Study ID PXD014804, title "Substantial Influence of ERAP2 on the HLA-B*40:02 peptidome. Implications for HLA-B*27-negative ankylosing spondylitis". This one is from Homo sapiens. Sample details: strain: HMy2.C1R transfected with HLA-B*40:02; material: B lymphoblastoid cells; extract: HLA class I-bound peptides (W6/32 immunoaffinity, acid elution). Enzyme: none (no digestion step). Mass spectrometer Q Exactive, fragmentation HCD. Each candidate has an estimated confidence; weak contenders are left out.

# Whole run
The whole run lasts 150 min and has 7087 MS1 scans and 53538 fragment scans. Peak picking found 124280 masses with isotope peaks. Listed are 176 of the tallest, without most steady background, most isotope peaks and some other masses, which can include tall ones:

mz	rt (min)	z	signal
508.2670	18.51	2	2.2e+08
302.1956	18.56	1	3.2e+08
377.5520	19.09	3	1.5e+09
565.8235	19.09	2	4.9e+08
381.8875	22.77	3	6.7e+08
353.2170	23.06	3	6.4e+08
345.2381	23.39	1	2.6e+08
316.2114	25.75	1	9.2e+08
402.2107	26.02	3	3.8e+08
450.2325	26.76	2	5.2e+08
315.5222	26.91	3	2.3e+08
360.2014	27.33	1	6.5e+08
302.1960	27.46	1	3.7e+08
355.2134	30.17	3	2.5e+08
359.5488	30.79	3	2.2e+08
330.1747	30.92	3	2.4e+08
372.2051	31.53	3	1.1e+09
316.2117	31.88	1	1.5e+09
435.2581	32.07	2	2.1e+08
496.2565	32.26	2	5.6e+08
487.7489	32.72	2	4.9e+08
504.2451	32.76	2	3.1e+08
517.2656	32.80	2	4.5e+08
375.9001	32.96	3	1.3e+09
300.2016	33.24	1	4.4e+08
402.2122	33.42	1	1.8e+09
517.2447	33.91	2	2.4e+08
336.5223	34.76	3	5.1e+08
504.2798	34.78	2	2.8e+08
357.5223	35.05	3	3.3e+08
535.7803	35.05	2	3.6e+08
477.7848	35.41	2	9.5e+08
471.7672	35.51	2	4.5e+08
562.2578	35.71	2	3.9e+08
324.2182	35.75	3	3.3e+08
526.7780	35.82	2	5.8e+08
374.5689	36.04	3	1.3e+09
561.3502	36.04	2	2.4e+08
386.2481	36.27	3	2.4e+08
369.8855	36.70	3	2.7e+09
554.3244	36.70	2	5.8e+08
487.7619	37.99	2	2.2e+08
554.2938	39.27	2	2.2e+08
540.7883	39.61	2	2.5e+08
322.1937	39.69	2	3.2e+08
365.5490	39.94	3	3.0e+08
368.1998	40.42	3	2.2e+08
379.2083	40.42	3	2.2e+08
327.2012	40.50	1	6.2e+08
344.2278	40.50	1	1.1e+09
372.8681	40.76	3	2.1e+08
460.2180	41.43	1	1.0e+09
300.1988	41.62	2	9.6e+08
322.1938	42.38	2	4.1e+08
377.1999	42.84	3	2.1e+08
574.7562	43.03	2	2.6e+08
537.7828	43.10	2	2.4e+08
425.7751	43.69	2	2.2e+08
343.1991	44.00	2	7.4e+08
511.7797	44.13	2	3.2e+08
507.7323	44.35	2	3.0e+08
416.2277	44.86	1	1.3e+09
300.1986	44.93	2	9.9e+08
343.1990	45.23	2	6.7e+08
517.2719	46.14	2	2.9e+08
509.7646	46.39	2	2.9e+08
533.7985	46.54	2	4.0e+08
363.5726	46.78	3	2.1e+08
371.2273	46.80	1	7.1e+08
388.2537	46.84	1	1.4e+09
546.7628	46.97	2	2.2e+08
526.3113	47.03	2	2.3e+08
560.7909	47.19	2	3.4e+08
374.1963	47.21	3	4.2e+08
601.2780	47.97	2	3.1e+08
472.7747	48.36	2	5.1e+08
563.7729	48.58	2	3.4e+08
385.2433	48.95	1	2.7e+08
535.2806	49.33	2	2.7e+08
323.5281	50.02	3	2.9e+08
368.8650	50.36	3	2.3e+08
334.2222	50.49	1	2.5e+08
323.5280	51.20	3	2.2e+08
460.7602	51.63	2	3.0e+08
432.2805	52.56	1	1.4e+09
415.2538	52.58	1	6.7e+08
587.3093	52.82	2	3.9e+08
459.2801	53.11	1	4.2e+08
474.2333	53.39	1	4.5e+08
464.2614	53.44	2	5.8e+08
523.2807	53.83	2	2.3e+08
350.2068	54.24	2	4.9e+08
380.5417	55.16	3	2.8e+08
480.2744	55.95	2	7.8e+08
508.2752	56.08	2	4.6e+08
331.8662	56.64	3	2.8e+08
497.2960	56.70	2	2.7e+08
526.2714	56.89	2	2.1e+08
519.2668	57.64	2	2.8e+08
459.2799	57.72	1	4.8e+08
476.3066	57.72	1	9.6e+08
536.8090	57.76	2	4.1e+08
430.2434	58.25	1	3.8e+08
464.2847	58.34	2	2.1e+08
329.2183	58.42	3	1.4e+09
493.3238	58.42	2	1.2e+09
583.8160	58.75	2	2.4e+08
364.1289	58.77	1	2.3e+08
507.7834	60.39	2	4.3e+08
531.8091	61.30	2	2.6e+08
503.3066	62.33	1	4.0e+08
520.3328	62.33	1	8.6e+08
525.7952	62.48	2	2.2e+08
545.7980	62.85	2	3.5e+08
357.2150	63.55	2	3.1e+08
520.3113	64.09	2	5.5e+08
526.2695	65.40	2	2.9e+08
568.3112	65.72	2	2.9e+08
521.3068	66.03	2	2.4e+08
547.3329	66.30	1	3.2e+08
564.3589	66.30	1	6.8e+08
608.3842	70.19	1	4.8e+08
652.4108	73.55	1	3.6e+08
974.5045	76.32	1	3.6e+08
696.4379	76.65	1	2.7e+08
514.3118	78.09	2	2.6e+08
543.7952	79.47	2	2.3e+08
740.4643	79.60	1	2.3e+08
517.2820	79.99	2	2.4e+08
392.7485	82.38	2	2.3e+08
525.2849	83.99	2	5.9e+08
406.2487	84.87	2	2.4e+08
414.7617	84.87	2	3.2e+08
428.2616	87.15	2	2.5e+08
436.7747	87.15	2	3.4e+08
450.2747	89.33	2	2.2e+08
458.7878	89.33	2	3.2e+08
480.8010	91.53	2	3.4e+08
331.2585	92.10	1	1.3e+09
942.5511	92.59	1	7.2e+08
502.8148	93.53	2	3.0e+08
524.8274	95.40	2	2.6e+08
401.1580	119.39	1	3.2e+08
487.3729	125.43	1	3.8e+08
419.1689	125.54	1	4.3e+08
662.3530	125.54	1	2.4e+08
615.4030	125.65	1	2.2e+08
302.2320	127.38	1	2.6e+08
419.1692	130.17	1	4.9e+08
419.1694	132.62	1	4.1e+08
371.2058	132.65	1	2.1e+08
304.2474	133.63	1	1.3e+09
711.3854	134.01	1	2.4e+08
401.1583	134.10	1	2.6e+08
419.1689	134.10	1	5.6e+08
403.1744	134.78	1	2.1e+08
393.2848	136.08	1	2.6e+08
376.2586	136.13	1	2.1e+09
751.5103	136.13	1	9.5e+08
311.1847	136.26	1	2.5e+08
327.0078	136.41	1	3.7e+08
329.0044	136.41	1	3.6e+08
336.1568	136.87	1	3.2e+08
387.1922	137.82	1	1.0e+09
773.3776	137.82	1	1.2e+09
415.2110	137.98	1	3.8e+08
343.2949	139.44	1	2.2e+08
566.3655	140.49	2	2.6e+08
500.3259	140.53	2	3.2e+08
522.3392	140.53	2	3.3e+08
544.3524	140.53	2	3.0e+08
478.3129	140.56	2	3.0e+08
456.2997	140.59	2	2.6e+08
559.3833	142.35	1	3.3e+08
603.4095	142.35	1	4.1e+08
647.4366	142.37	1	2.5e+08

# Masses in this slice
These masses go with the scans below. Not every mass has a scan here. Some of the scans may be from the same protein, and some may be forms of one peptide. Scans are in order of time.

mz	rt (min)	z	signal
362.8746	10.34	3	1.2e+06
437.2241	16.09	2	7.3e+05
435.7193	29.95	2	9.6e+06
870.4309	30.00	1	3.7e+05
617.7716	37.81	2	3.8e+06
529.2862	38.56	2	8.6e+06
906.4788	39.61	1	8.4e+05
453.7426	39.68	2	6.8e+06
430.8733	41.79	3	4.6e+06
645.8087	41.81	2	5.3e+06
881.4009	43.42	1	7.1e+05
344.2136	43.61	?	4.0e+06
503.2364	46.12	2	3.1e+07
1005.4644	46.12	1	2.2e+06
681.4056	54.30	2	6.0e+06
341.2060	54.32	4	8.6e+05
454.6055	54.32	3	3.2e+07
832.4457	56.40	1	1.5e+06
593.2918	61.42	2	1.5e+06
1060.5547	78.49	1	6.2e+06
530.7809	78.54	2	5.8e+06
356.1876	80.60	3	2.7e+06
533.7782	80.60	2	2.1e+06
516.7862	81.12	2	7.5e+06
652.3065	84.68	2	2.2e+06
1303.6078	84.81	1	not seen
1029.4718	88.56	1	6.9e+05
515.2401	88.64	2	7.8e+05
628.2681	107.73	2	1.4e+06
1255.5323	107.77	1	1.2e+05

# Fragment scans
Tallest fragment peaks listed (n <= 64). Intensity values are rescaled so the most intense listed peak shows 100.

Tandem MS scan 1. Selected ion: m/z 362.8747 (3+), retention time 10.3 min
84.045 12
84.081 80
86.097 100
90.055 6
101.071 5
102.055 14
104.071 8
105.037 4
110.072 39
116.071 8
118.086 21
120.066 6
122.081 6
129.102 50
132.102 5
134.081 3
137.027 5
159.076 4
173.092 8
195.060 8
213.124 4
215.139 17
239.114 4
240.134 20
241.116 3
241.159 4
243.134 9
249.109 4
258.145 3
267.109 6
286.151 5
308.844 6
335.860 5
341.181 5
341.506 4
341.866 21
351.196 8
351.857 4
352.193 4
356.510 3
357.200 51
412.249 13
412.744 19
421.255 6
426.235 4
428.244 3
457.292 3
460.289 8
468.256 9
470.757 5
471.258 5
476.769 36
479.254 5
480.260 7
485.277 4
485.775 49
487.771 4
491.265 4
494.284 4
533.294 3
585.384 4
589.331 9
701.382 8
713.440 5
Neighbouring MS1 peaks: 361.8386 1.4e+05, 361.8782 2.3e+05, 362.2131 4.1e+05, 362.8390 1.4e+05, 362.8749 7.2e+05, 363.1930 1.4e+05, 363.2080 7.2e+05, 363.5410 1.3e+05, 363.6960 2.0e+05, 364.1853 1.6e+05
Candidate: KEKPAEKSAV
Conf.: 0.90
From: Regulation of nuclear pre-mRNA domain-containing protein 2 (RPRD2, Q5VT52)
Assigned peaks: 84.045: immonium E-H2O, 84.081: immonium K-NH3, 102.055: immonium E, 118.086: y1, 240.134: b2-H2O, 241.116: b2-NH3, 258.145: b2, 351.196: y7^2+, 357.200: prec-NH3^3+, 470.757: y9-H2O^2+, 471.258: y9-H2O^2+ isotope, 485.277: b9^2+, 533.294: y5, 701.382: y7

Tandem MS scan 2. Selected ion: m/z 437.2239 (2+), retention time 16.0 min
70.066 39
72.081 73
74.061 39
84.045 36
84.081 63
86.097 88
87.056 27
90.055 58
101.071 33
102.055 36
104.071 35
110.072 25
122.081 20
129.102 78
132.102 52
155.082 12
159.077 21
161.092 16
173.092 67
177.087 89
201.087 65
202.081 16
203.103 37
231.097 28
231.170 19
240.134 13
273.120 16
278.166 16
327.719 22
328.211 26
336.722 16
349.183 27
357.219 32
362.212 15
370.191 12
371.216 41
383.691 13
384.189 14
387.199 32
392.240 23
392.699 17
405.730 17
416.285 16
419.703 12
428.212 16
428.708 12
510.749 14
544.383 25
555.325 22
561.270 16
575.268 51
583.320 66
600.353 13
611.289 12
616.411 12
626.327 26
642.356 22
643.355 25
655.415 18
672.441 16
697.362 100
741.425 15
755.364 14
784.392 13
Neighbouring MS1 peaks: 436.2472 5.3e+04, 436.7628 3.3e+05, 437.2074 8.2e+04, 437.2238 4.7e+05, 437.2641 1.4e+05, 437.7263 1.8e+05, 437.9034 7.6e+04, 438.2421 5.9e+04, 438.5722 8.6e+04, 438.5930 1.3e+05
Candidate: TERPVNSA
Conf.: 0.99
From: Eukaryotic translation initiation factor 3 subunit I (EIF3I, Q13347)
Assigned peaks: 70.066: immonium P, 72.081: immonium V, 74.061: a1, 84.045: immonium E-H2O, 87.056: immonium N, 90.055: y1, 102.055: immonium E, 159.077: y2-H2O, 177.087: y2, 203.103: a2, 231.097: b2, 273.120: y3-H2O, 349.183: b6^2+, 383.691: b7-H2O^2+, 384.189: b7-NH3^2+, 387.199: b3, 392.699: b7^2+, 428.212: prec-H2O^2+, 428.708: prec-NH3^2+, 555.325: a5, 583.320: b5, 626.327: y6-NH3, 643.355: y6, 697.362: b6, 755.364: y7-NH3, 784.392: b7

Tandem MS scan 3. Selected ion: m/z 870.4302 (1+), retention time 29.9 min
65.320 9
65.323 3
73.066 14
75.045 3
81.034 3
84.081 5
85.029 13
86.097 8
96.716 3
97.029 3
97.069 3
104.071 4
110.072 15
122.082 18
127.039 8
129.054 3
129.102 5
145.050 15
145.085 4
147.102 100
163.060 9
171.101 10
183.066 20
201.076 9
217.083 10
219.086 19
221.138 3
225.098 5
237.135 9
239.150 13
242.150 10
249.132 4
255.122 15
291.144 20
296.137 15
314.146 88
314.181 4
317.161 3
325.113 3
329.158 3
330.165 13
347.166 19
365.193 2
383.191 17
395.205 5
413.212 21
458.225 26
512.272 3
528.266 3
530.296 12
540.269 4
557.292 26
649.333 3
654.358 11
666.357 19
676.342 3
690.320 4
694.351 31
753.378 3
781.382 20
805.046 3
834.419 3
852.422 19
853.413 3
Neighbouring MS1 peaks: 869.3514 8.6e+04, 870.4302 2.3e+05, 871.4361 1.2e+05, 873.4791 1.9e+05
Candidate: SELQVHSA
Conf.: 0.99
From: Centrosomal protein of 85 kDa (CEP85, Q6P2H3)
Assigned peaks: 86.097: immonium L/I, 110.072: immonium H, 217.083: b2, 296.137: y3-H2O, 314.146: y3, 330.165: b3, 365.193: int(QVH), 395.205: y4-H2O, 413.212: y4, 458.225: b4, 540.269: b5-NH3, 557.292: b5, 654.358: y6, 666.357: a6, 676.342: b6-H2O, 694.351: b6, 781.382: b7, 852.422: prec-H2O

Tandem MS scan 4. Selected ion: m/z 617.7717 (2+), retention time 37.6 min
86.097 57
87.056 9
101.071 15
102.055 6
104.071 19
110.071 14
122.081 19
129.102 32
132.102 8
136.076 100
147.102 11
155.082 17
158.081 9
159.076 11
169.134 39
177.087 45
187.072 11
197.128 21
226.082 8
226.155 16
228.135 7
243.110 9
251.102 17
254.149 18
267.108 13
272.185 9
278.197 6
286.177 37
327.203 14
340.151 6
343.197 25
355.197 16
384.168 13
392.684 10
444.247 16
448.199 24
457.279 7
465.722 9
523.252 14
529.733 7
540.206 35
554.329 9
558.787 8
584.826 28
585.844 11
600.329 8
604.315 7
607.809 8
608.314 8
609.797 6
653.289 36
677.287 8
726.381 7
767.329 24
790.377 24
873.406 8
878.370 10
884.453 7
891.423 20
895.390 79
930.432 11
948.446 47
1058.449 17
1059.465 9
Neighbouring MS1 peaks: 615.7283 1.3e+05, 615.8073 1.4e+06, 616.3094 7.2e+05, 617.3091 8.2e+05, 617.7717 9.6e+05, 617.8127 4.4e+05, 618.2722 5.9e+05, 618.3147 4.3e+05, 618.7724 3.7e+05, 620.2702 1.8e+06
Candidate: HESGELNQYSA
Conf.: 0.99
From: Eukaryotic translation initiation factor 3 subunit I (EIF3I, Q13347)
Assigned peaks: 86.097: immonium L/I, 87.056: immonium N, 101.071: immonium Q, 102.055: immonium E, 110.071: immonium H, 136.076: immonium Y, 159.076: y2-H2O, 177.087: y2, 187.072: int(GE), 228.135: int(LN), 243.110: int(NQ), 251.102: int(YS), 267.108: b2, 340.151: y3, 384.168: b7^2+, 448.199: b8^2+, 529.733: b9^2+, 540.206: b5, 653.289: b6, 767.329: b7, 878.370: b8-NH3, 895.390: b8, 1058.449: b9

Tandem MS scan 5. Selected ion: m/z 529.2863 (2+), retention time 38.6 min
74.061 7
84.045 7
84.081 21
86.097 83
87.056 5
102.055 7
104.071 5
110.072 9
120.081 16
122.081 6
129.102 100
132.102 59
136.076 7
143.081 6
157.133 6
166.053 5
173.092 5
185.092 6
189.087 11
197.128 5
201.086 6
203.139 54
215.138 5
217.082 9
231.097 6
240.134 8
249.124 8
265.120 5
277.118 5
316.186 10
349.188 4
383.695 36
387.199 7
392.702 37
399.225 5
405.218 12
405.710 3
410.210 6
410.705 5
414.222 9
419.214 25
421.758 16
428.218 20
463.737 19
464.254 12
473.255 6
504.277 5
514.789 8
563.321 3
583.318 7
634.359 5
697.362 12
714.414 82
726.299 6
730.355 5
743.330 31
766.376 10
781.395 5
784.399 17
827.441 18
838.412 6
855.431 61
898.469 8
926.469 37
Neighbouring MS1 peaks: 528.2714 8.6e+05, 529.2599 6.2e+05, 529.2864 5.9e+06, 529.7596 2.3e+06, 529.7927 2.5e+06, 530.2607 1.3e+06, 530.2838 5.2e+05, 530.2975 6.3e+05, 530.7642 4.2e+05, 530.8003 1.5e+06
Relative to scan 2, the neutral mass is about 184.12 Da heavier. The peaks in common include that scan's b2, b3, b5, b6, b6^2+, b7 and b7^2+.
Candidate: TERPVNSAAL
Conf.: 0.99
From: Eukaryotic translation initiation factor 3 subunit I (EIF3I, Q13347)
Assigned peaks: 74.061: a1, 84.045: immonium E-H2O, 86.097: immonium L/I, 87.056: immonium N, 102.055: immonium E, 132.102: y1, 143.081: int(AA), 197.128: int(PV), 203.139: y2, 231.097: b2, 349.188: b6^2+, 383.695: b7-H2O^2+, 387.199: b3, 392.702: b7^2+, 419.214: b8-H2O^2+, 428.218: b8^2+, 463.737: b9^2+, 583.318: b5, 697.362: b6, 784.399: b7, 827.441: a8, 838.412: b8-NH3, 855.431: b8, 898.469: a9, 926.469: b9

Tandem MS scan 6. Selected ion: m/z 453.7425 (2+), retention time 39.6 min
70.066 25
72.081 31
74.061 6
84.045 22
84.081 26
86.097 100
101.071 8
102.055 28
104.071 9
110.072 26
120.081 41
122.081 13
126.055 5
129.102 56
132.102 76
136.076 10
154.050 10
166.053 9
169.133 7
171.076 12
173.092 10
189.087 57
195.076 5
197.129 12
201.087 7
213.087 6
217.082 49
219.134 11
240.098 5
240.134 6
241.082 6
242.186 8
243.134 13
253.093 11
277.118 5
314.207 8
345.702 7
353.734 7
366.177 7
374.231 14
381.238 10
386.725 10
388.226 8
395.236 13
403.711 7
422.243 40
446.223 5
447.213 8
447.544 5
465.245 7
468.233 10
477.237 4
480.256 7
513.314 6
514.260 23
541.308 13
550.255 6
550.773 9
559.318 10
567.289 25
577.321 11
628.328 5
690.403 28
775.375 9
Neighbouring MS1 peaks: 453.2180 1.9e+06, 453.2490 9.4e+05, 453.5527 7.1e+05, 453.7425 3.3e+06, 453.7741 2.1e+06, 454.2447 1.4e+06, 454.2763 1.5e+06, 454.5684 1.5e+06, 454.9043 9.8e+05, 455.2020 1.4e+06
Candidate: SELKSTEL
Conf.: 0.90
From: Centrosomal protein of 85 kDa (CEP85, Q6P2H3)
Assigned peaks: 74.061: immonium T, 84.045: immonium E-H2O, 84.081: immonium K-NH3, 86.097: immonium L/I, 102.055: immonium E, 132.102: y1, 189.087: a2, 217.082: b2, 243.134: y2-H2O, 345.702: y6^2+, 446.223: int(KSTE), 577.321: y5, 628.328: b6-H2O, 690.403: y6, 775.375: b7

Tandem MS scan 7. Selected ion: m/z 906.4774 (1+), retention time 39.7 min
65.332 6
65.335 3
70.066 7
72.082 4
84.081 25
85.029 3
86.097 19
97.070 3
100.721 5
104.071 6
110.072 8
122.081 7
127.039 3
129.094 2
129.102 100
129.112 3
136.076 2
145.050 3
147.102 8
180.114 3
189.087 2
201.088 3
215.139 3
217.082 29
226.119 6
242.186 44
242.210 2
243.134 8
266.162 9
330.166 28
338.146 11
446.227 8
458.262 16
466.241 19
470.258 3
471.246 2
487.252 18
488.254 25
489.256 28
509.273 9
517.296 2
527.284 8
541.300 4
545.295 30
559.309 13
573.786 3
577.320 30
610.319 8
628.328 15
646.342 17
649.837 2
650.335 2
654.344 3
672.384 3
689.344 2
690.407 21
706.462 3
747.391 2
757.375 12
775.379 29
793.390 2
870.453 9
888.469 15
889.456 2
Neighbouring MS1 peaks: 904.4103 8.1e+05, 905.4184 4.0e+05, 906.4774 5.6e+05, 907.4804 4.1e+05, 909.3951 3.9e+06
Same neutral mass as scan 6, in a different charge state and at about the same time. The peaks in common include that scan's b2, b7, y5 and y6.
Candidate: SELKSTEL
Conf.: 0.99
From: Centrosomal protein of 85 kDa (CEP85, Q6P2H3)
Assigned peaks: 84.081: immonium K-NH3, 86.097: immonium L/I, 189.087: a2, 217.082: b2, 243.134: y2-H2O, 330.166: b3, 446.227: int(KSTE), 458.262: b4, 517.296: a5, 527.284: b5-H2O, 545.295: b5, 559.309: y5-H2O, 577.320: y5, 628.328: b6-H2O, 646.342: b6, 672.384: y6-H2O, 690.407: y6, 747.391: a7, 757.375: b7-H2O, 775.379: b7, 888.469: prec-H2O, 889.456: prec-NH3

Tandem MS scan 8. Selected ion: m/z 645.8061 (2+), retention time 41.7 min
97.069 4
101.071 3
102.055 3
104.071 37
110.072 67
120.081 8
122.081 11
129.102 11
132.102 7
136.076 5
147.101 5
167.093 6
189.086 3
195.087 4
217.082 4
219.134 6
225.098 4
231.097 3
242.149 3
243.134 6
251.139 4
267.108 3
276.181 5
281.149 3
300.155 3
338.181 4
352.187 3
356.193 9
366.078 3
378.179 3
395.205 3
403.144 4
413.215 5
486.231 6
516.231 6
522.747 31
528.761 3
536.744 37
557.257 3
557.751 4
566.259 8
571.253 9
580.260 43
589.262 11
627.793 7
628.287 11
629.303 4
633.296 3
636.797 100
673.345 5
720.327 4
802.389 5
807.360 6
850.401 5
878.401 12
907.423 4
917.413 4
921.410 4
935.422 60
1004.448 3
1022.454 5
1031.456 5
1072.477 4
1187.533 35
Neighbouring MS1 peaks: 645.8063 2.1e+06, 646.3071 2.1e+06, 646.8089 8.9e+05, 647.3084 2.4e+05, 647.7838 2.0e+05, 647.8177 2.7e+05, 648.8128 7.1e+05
Candidate: REAEFSSAGHSL
Conf.: 0.99
From: Centrosomal protein of 85 kDa (CEP85, Q6P2H3)
Assigned peaks: 102.055: immonium E, 110.072: immonium H, 120.081: immonium F, 132.102: y1, 167.093: int(GH-CO), 195.087: int(GH), 219.134: y2, 225.098: int(HS), 338.181: y3-H2O, 356.193: y3, 395.205: y4-H2O, 413.215: y4, 486.231: b4, 536.744: b10^2+, 571.253: b11-H2O^2+, 580.260: b11^2+, 633.296: b5, 636.797: prec-H2O^2+, 720.327: b6, 807.360: b7, 850.401: a8, 878.401: b8, 907.423: a9, 917.413: b9-H2O, 935.422: b9, 1072.477: b10

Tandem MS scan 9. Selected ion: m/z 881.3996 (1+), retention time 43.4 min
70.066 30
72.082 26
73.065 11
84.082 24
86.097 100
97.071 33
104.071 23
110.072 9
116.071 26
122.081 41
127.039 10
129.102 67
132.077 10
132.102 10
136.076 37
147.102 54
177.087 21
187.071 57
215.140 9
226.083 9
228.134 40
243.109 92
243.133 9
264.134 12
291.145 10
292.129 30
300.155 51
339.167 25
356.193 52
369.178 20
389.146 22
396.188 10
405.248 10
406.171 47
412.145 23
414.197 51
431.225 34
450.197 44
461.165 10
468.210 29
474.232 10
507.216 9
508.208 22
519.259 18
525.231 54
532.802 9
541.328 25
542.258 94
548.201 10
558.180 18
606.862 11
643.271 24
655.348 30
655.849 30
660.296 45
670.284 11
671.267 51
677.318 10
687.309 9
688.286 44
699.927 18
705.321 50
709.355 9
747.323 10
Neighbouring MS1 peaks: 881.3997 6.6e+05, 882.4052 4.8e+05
Against scan 4, the neutral mass is about 353.14 Da lighter. The peaks in common include scan 4's y2. Moved by the same mass: that scan's b5 to 187.071 (b2 here), b6 to 300.155 (b3 here), b7 to 414.197 (b4 here), b8 to 542.258 (b5 here), b9 to 705.321 (b6 here).
Candidate: GELNQYSA
Conf.: 0.99
From: Eukaryotic translation initiation factor 3 subunit I (EIF3I, Q13347)
Assigned peaks: 86.097: immonium L/I, 136.076: immonium Y, 177.087: y2, 187.071: b2, 300.155: b3, 356.193: int(LNQ), 396.188: b4-H2O, 406.171: int(NQY), 414.197: b4, 450.197: y4-H2O, 468.210: y4, 519.259: int(LNQY), 525.231: b5-NH3, 542.258: b5, 687.309: b6-H2O, 705.321: b6

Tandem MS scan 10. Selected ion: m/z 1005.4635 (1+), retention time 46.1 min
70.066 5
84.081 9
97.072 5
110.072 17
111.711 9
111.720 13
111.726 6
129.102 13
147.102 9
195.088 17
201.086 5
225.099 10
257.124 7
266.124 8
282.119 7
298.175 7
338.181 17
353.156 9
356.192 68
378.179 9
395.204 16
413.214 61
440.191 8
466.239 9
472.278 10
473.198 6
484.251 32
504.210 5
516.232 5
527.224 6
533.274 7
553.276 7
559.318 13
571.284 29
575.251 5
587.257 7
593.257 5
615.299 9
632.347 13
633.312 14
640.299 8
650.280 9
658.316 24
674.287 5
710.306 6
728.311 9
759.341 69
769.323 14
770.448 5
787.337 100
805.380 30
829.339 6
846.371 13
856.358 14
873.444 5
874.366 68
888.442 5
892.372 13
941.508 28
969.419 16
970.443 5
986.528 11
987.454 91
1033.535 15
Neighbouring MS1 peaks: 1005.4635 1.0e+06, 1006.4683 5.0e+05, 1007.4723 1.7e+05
Against scan 8, the neutral mass is about 285.14 Da lighter. Shared peaks include scan 8's y3 and y4. Moved by the same mass: that scan's b4 to 201.086 (b2 here), b8 to 593.257 (b6 here), b9 to 650.280 (b7 here), b10 to 787.337 (b8 here).
Candidate: AEFSSAGHSL
Conf.: 0.99
From: Centrosomal protein of 85 kDa (CEP85, Q6P2H3)
Assigned peaks: 110.072: immonium H, 195.088: int(GH), 201.086: b2, 225.099: int(HS), 266.124: int(AGH), 282.119: int(GHS), 338.181: y3-H2O, 353.156: int(SAGH), 356.192: y3, 395.204: y4-H2O, 413.214: y4, 466.239: y5-H2O, 484.251: y5, 504.210: b5-H2O, 553.276: y6-H2O, 571.284: y6, 575.251: b6-H2O, 593.257: b6, 640.299: y7-H2O, 650.280: b7, 658.316: y7, 759.341: a8, 769.323: b8-H2O, 787.337: b8, 805.380: y8, 846.371: a9, 856.358: b9-H2O, 874.366: b9, 987.454: prec-H2O

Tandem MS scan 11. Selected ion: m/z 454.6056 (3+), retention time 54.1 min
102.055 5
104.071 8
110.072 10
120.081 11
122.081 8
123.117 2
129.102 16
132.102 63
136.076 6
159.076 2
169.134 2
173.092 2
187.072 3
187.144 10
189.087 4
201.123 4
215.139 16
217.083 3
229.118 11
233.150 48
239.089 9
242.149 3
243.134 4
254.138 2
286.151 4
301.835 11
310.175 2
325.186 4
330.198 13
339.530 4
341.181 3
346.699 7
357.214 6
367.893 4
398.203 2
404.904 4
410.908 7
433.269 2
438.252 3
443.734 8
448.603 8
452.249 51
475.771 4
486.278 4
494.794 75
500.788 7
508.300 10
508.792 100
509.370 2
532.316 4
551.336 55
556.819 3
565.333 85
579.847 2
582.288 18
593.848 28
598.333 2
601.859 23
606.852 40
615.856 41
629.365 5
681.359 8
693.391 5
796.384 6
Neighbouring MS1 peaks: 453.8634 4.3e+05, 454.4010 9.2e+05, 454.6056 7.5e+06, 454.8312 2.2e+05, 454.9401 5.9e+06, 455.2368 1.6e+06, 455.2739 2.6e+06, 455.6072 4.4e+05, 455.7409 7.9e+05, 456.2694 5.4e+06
Candidate: REIRHPNIITL
Conf.: 0.99
From: Death-associated protein kinase 3 (DAPK3, O43293)
Assigned peaks: 102.055: immonium E, 110.072: immonium H, 132.102: y1, 215.139: y2-H2O, 233.150: y2, 243.134: int(EI), 286.151: b2, 325.186: int(PNI), 346.699: b5^2+, 443.734: b7-NH3^2+, 448.603: prec-H2O^3+, 452.249: b7^2+, 508.792: b8^2+, 556.819: b9-NH3^2+, 565.333: b9^2+, 606.852: b10-H2O^2+, 615.856: b10^2+

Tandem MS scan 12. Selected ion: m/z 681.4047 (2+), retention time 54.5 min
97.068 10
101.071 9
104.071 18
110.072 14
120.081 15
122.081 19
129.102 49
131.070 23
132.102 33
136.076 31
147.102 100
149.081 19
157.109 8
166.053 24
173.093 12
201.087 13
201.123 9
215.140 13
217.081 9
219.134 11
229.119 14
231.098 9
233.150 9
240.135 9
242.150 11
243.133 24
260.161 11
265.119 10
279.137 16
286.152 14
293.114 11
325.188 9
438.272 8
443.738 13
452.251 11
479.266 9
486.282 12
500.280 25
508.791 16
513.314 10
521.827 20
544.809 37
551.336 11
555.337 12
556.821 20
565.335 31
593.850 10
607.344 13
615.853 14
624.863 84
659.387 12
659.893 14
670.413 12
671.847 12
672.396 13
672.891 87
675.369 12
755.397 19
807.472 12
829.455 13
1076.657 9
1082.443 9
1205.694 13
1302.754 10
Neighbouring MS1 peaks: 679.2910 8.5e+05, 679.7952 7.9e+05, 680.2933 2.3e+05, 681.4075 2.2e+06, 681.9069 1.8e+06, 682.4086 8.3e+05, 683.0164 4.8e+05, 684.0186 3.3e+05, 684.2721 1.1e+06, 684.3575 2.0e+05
The same neutral mass as scan 11, in a different charge state and at about the same time. Shared peaks include scan 11's b2, b7^2+, b8^2+, b9^2+, b10^2+, y1 and y2.
Candidate: REIRHPNIITL
Conf.: 0.99
From: Death-associated protein kinase 3 (DAPK3, O43293)
Assigned peaks: 110.072: immonium H, 132.102: y1, 215.140: y2-H2O, 233.150: y2, 286.152: b2, 325.188: int(PNI), 438.272: int(PNII), 443.738: b7-NH3^2+, 452.251: b7^2+, 500.280: b8-NH3^2+, 508.791: b8^2+, 555.337: b4, 556.821: b9-NH3^2+, 565.335: b9^2+, 607.344: b10-NH3^2+, 615.853: b10^2+, 670.413: y6, 672.396: prec-H2O^2+, 672.891: prec-NH3^2+, 675.369: b5-NH3, 807.472: y7, 1076.657: y9, 1205.694: y10

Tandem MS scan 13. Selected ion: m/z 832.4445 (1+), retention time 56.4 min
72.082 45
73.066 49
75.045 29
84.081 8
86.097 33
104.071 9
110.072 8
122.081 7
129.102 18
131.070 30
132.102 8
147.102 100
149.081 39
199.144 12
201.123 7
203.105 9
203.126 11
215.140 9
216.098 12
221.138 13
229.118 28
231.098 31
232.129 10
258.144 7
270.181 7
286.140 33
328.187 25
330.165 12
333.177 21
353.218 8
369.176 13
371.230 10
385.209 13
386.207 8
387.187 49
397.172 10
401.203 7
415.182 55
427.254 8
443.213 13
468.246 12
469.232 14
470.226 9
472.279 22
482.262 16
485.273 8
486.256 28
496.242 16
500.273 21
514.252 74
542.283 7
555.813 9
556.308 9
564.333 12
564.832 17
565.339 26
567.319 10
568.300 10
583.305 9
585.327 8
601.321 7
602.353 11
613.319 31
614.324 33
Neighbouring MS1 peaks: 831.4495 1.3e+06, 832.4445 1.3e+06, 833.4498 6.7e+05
Candidate: TEVGITNV
Conf.: 0.99
From: Dolichyl-diphosphooligosaccharide--protein glycosyltransferase subunit 2 (RPN2, P04844)
Assigned peaks: 72.082: immonium V, 86.097: immonium L/I, 203.105: a2, 231.098: b2, 232.129: y2, 270.181: int(VGI), 286.140: int(EVG), 330.165: b3, 333.177: y3, 369.176: b4-H2O, 371.230: int(VGIT), 387.187: b4, 472.279: a5, 482.262: b5-H2O, 485.273: y5-H2O, 486.256: y5-NH3, 500.273: b5, 583.305: b6-H2O, 585.327: y6-NH3, 601.321: b6, 602.353: y6

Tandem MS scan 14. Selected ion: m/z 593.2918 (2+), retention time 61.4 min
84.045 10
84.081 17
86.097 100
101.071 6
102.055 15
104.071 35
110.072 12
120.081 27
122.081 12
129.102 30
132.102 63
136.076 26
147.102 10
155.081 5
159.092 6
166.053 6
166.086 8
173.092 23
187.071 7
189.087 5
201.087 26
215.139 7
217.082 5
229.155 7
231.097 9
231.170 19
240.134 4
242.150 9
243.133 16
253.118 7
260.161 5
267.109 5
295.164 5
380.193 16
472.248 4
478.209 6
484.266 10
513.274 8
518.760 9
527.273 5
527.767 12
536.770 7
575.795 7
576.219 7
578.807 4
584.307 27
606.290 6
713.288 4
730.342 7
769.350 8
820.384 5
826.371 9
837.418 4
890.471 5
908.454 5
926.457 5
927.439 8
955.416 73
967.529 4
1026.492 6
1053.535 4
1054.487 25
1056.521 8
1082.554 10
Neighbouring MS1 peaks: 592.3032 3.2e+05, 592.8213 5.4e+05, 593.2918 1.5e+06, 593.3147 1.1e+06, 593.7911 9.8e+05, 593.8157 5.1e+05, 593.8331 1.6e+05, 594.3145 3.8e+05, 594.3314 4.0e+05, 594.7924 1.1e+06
Candidate: IEHPEYGEVI
Conf.: 0.99
From: Eukaryotic translation initiation factor 1b (EIF1B, O60739) (or a close relative)
Assigned peaks: 84.045: immonium E-H2O, 86.097: immonium L/I, 102.055: immonium E, 110.072: immonium H, 132.102: y1, 136.076: immonium Y, 187.071: int(GE), 215.139: a2, 231.170: y2, 243.133: b2, 267.109: int(EH), 380.193: b3, 478.209: b8^2+, 606.290: b5, 769.350: b6, 826.371: b7, 955.416: b8, 1026.492: a9, 1054.487: b9

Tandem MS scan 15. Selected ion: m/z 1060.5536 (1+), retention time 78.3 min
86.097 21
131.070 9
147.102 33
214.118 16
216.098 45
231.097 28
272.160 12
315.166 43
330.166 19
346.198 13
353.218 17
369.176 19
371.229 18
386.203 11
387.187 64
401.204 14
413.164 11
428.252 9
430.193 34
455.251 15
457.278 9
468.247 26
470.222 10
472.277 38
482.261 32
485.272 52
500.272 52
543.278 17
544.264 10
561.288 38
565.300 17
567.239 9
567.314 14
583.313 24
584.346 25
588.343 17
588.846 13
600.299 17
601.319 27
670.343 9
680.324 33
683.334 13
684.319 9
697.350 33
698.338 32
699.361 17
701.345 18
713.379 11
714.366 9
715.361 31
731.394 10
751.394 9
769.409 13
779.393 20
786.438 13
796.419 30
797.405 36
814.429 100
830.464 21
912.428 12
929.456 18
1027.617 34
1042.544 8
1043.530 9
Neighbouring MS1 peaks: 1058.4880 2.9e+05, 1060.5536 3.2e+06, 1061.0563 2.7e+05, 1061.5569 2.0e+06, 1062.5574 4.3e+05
Against scan 13, this peptide measures about 228.11 Da heavier. Recurring here: scan 13's b2, b3, b4, b5 and b6. Shifted by that mass: scan 13's y3 to 561.288 (y5 here), y6 to 830.464 (y8 here).
Candidate: TEVGITNVDL
Conf.: 0.99
From: Dolichyl-diphosphooligosaccharide--protein glycosyltransferase subunit 2 (RPN2, P04844)
Assigned peaks: 86.097: immonium L/I, 214.118: int(NV), 216.098: int(TN), 231.097: b2, 272.160: int(GIT), 315.166: int(TNV), 330.166: b3, 346.198: y3, 371.229: int(VGIT), 386.203: int(GITN), 387.187: b4, 428.252: int(ITNV), 430.193: int(TNVD), 472.277: a5, 482.261: b5-H2O, 500.272: b5, 543.278: y5-H2O, 544.264: y5-NH3, 561.288: y5, 583.313: b6-H2O, 601.319: b6, 697.350: b7-H2O, 698.338: b7-NH3, 713.379: y7-H2O, 714.366: y7-NH3, 715.361: b7, 731.394: y7, 786.438: a8, 796.419: b8-H2O, 797.405: b8-NH3, 814.429: b8, 830.464: y8, 912.428: b9-NH3, 929.456: b9, 1042.544: prec-H2O, 1043.530: prec-NH3

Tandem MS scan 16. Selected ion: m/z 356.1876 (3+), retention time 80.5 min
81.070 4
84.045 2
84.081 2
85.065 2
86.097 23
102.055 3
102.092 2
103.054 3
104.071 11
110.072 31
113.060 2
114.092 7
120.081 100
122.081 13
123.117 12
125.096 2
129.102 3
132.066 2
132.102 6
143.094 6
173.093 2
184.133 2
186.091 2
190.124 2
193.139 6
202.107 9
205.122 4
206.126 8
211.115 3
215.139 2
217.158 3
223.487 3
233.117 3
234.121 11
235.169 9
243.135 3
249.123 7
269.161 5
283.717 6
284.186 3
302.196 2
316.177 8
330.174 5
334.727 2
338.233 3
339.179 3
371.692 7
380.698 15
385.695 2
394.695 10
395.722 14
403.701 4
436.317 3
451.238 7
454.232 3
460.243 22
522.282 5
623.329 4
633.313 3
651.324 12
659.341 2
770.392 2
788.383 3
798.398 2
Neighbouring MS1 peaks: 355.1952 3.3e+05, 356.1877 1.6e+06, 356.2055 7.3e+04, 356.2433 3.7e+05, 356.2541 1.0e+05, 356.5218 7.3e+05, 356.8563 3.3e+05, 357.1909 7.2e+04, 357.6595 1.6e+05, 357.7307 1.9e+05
Candidate: FEARFFHL
Conf.: 0.99
From: Eukaryotic translation initiation factor 3 subunit I (EIF3I, Q13347)
Assigned peaks: 84.045: immonium E-H2O, 86.097: immonium L/I, 102.055: immonium E, 110.072: immonium H, 114.092: y1-H2O, 120.081: immonium F, 132.102: y1, 249.123: a2, 269.161: y2, 395.722: y6^2+, 451.238: y7-H2O^2+, 460.243: y7^2+, 522.282: int(ARFF), 623.329: a5, 633.313: b5-H2O, 651.324: b5, 798.398: b6

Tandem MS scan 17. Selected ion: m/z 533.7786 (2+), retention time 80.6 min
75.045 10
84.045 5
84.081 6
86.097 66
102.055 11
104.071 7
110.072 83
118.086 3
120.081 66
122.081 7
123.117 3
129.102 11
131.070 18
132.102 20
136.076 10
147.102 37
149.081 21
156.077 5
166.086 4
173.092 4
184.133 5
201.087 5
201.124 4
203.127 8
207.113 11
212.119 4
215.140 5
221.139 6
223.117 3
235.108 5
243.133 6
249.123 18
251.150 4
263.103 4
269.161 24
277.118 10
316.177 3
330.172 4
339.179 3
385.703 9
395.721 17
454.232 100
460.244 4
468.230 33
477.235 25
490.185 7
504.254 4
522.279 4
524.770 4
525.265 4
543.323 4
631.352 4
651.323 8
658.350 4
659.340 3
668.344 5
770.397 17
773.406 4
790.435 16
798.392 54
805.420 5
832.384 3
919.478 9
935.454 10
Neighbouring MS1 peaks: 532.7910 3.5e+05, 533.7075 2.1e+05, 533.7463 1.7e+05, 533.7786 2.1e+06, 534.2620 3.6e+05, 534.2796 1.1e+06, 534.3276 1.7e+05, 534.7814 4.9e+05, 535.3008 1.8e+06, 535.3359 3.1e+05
The same neutral mass as scan 16, at another charge and at about the same time. The peaks in common include scan 16's b5, b6, y1, y2, y6^2+ and y7^2+.
Candidate: FEARFFHL
Conf.: 0.99
From: Eukaryotic translation initiation factor 3 subunit I (EIF3I, Q13347)
Assigned peaks: 84.045: immonium E-H2O, 86.097: immonium L/I, 102.055: immonium E, 110.072: immonium H, 120.081: immonium F, 132.102: y1, 173.092: int(EA-CO), 201.087: int(EA), 249.123: a2, 251.150: y2-H2O, 269.161: y2, 277.118: b2, 395.721: y6^2+, 460.244: y7^2+, 468.230: b7^2+, 504.254: b4, 522.279: int(ARFF), 524.770: prec-H2O^2+, 525.265: prec-NH3^2+, 651.323: b5, 770.397: a6, 773.406: y6-NH3, 790.435: y6, 798.392: b6, 919.478: y7, 935.454: b7

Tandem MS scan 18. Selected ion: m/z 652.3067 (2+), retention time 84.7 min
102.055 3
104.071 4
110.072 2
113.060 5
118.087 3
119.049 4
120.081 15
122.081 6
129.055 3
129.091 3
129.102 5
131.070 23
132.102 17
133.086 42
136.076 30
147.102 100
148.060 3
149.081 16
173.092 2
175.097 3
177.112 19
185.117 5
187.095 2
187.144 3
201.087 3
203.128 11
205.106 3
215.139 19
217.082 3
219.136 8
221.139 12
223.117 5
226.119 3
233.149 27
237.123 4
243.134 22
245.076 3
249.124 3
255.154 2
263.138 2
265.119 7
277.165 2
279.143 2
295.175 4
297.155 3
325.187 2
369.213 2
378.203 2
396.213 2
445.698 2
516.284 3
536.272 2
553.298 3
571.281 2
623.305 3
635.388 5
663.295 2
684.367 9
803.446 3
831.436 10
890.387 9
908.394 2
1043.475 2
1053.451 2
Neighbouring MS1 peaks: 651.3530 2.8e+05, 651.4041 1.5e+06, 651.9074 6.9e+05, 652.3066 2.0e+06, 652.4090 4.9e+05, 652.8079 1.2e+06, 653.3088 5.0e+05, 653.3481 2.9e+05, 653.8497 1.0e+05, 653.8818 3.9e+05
Candidate: IEFDSASGTYTL
Conf.: 0.90
From: Dolichyl-diphosphooligosaccharide--protein glycosyltransferase subunit 2 (RPN2, P04844)
Assigned peaks: 102.055: immonium E, 120.081: immonium F, 132.102: y1, 136.076: immonium Y, 215.139: a2, 233.149: y2, 243.134: b2, 378.203: y3-H2O, 396.213: y3, 536.272: y5-H2O, 623.305: y6-H2O, 663.295: b6, 890.387: b9-H2O, 908.394: b9, 1043.475: y10-H2O, 1053.451: b10-H2O

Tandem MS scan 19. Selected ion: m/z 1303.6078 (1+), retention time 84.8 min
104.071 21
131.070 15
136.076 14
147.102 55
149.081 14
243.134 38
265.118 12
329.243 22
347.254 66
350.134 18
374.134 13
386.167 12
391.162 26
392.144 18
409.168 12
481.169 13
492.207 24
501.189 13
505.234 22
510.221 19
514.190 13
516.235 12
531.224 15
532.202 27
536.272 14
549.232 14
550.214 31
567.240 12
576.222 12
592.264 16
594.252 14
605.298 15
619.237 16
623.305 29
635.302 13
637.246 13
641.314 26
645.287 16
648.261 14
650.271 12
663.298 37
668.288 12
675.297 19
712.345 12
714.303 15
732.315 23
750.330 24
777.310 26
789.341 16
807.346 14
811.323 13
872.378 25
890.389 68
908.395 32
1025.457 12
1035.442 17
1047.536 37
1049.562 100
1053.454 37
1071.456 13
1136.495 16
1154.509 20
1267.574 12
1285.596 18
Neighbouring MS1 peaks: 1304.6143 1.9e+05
Same neutral mass as scan 18, at another charge and at about the same time. Shared peaks include that scan's b2, b6 and b9.
Candidate: IEFDSASGTYTL
Conf.: 0.99
From: Dolichyl-diphosphooligosaccharide--protein glycosyltransferase subunit 2 (RPN2, P04844)
Assigned peaks: 136.076: immonium Y, 243.134: b2, 350.134: int(FDS), 374.134: int(EFD-H2O), 392.144: int(EFD), 505.234: b4, 592.264: b5, 623.305: y6-H2O, 635.302: a6, 641.314: y6, 645.287: b6-H2O, 663.298: b6, 712.345: y7, 732.315: b7-H2O, 750.330: b7, 789.341: b8-H2O, 807.346: b8, 890.389: b9-H2O, 908.395: b9, 1053.454: b10-H2O, 1071.456: b10, 1154.509: b11-H2O, 1285.596: prec-H2O

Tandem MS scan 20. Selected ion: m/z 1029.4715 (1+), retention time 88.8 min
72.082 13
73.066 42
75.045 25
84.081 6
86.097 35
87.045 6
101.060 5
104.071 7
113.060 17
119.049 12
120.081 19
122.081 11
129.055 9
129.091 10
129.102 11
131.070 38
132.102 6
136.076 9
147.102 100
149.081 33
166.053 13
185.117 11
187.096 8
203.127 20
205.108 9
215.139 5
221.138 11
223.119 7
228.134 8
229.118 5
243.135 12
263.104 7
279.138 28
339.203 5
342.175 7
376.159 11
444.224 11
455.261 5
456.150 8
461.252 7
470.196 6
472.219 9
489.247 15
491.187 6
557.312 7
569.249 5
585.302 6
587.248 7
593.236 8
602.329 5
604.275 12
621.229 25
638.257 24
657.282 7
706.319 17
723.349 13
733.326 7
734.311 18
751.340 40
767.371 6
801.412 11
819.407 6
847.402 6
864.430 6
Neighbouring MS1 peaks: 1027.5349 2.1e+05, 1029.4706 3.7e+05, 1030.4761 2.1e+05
Candidate: FDFGGNIIM(ox)
Conf.: 0.99
From: Eukaryotic translation initiation factor 3 subunit I (EIF3I, Q13347)
Assigned peaks: 86.097: immonium L/I, 120.081: immonium F, 166.053: y1, 215.139: y2-CH4SO, 263.104: b2, 279.138: y2, 342.175: int(GGNI), 376.159: int(FGGN), 489.247: y4-NH3, 621.229: b6-NH3, 638.257: b6, 723.349: a7, 733.326: b7-H2O, 734.311: b7-NH3, 751.340: b7, 767.371: y7, 847.402: b8-NH3, 864.430: b8

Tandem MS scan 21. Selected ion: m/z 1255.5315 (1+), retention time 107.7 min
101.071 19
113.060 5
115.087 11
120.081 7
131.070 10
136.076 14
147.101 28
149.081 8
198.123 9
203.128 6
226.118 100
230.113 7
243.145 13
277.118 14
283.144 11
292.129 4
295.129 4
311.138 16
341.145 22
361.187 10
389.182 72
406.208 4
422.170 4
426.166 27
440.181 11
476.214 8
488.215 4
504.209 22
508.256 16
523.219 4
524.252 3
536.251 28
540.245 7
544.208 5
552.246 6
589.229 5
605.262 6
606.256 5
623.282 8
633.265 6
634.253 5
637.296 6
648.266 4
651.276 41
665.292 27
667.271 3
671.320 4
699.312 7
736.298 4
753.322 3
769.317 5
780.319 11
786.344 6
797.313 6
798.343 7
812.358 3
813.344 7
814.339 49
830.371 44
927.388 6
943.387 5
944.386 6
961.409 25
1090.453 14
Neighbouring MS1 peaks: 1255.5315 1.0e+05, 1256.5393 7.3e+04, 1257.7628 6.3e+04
Candidate: YFDPQYFEF
Conf.: 0.99
From: Eukaryotic translation initiation factor 3 subunit I (EIF3I, Q13347)
Assigned peaks: 101.071: immonium Q, 120.081: immonium F, 136.076: immonium Y, 277.118: y2-H2O, 283.144: a2, 295.129: y2, 311.138: b2, 341.145: int(DPQ), 389.182: int(PQY), 422.170: int(YFE-H2O), 426.166: b3, 440.181: int(YFE), 488.215: int(FDPQ), 504.209: int(DPQY), 523.219: b4, 536.251: int(PQYF), 605.262: y4, 623.282: a5, 633.265: b5-H2O, 634.253: b5-NH3, 651.276: b5, 665.292: int(PQYFE), 786.344: a6, 797.313: b6-NH3, 812.358: y6-H2O, 813.344: y6-NH3, 814.339: b6, 830.371: y6, 927.388: y7-H2O, 944.386: b7-NH3, 961.409: b7, 1090.453: b8

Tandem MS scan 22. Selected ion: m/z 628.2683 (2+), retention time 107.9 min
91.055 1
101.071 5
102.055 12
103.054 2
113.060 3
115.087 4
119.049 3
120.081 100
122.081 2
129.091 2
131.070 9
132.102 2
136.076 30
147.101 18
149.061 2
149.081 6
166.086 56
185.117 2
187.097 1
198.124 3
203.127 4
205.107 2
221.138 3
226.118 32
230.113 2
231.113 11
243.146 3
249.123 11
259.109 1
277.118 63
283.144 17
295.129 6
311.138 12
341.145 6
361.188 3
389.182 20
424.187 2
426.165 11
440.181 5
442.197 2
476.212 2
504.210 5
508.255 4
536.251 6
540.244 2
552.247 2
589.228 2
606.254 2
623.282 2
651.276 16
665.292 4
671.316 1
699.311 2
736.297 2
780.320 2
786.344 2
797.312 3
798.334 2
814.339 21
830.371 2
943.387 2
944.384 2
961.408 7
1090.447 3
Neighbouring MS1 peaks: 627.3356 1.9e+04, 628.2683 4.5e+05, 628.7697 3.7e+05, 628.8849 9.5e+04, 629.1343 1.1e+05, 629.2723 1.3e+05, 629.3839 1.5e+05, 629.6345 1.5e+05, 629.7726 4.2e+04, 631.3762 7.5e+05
Same neutral mass as scan 21, in a different charge state and at about the same time. The peaks in common include scan 21's b2, b3, b5, b6, b7, b8, y2 and y6.
Candidate: YFDPQYFEF
Conf.: 0.99
From: Eukaryotic translation initiation factor 3 subunit I (EIF3I, Q13347)
Assigned peaks: 101.071: immonium Q, 102.055: immonium E, 120.081: immonium F, 136.076: immonium Y, 166.086: y1, 198.124: int(PQ-CO), 226.118: int(PQ), 277.118: y2-H2O, 283.144: a2, 295.129: y2, 311.138: b2, 341.145: int(DPQ), 389.182: int(PQY), 424.187: y3-H2O, 426.165: b3, 440.181: int(YFE), 442.197: y3, 504.210: int(DPQY), 536.251: int(PQYF), 623.282: a5, 651.276: b5, 665.292: int(PQYFE), 786.344: a6, 797.312: b6-NH3, 814.339: b6, 830.371: y6, 944.384: b7-NH3, 961.408: b7, 1090.447: b8

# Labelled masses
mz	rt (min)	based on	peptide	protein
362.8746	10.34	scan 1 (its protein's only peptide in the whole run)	KEKPAEKSAV	RPRD2 (rests on one peptide)
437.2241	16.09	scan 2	TERPVNSA	EIF3I
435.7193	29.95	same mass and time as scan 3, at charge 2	SELQVHSA	CEP85
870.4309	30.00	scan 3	SELQVHSA	CEP85
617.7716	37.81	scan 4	HESGELNQYSA	EIF3I
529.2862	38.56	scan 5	TERPVNSAAL	EIF3I
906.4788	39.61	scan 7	SELKSTEL	CEP85
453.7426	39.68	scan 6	SELKSTEL	CEP85
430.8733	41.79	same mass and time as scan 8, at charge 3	REAEFSSAGHSL	CEP85
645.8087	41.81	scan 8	REAEFSSAGHSL	CEP85
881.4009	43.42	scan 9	GELNQYSA	EIF3I
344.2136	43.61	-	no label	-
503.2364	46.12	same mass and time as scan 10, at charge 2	AEFSSAGHSL	CEP85
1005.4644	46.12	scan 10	AEFSSAGHSL	CEP85
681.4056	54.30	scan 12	REIRHPNIITL	DAPK3
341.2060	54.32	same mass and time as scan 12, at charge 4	REIRHPNIITL	DAPK3
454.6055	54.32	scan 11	REIRHPNIITL	DAPK3
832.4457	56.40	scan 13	TEVGITNV	RPN2
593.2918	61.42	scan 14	IEHPEYGEVI	EIF1B (or a close relative)
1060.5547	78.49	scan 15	TEVGITNVDL	RPN2
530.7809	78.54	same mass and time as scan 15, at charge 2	TEVGITNVDL	RPN2
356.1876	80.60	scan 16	FEARFFHL	EIF3I
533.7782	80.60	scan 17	FEARFFHL	EIF3I
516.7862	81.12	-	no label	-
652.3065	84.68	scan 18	IEFDSASGTYTL	RPN2
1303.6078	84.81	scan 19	IEFDSASGTYTL	RPN2
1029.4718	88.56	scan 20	FDFGGNIIM(ox)	EIF3I
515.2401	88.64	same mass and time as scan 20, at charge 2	FDFGGNIIM(ox)	EIF3I
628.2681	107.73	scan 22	YFDPQYFEF	EIF3I
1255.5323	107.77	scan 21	YFDPQYFEF	EIF3I

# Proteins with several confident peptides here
- Scans 2, 4, 5, 9, 16, 17, 20, 21 and 22: 7 peptides of Eukaryotic translation initiation factor 3 subunit I (EIF3I, Q13347). These scans cover residues 101-109, 165-175, 228-237, 265-272 and 313-321 of its 325 residues.
- Scans 3, 6, 7, 8 and 10: 4 peptides of Centrosomal protein of 85 kDa (CEP85, Q6P2H3). These scans cover residues 361-368, 502-509 and 540-551 of its 762 residues.
- Scans 13, 15, 18 and 19: 3 peptides of Dolichyl-diphosphooligosaccharide--protein glycosyltransferase subunit 2 (RPN2, P04844). These scans cover residues 371-380 and 470-481 of its 631 residues.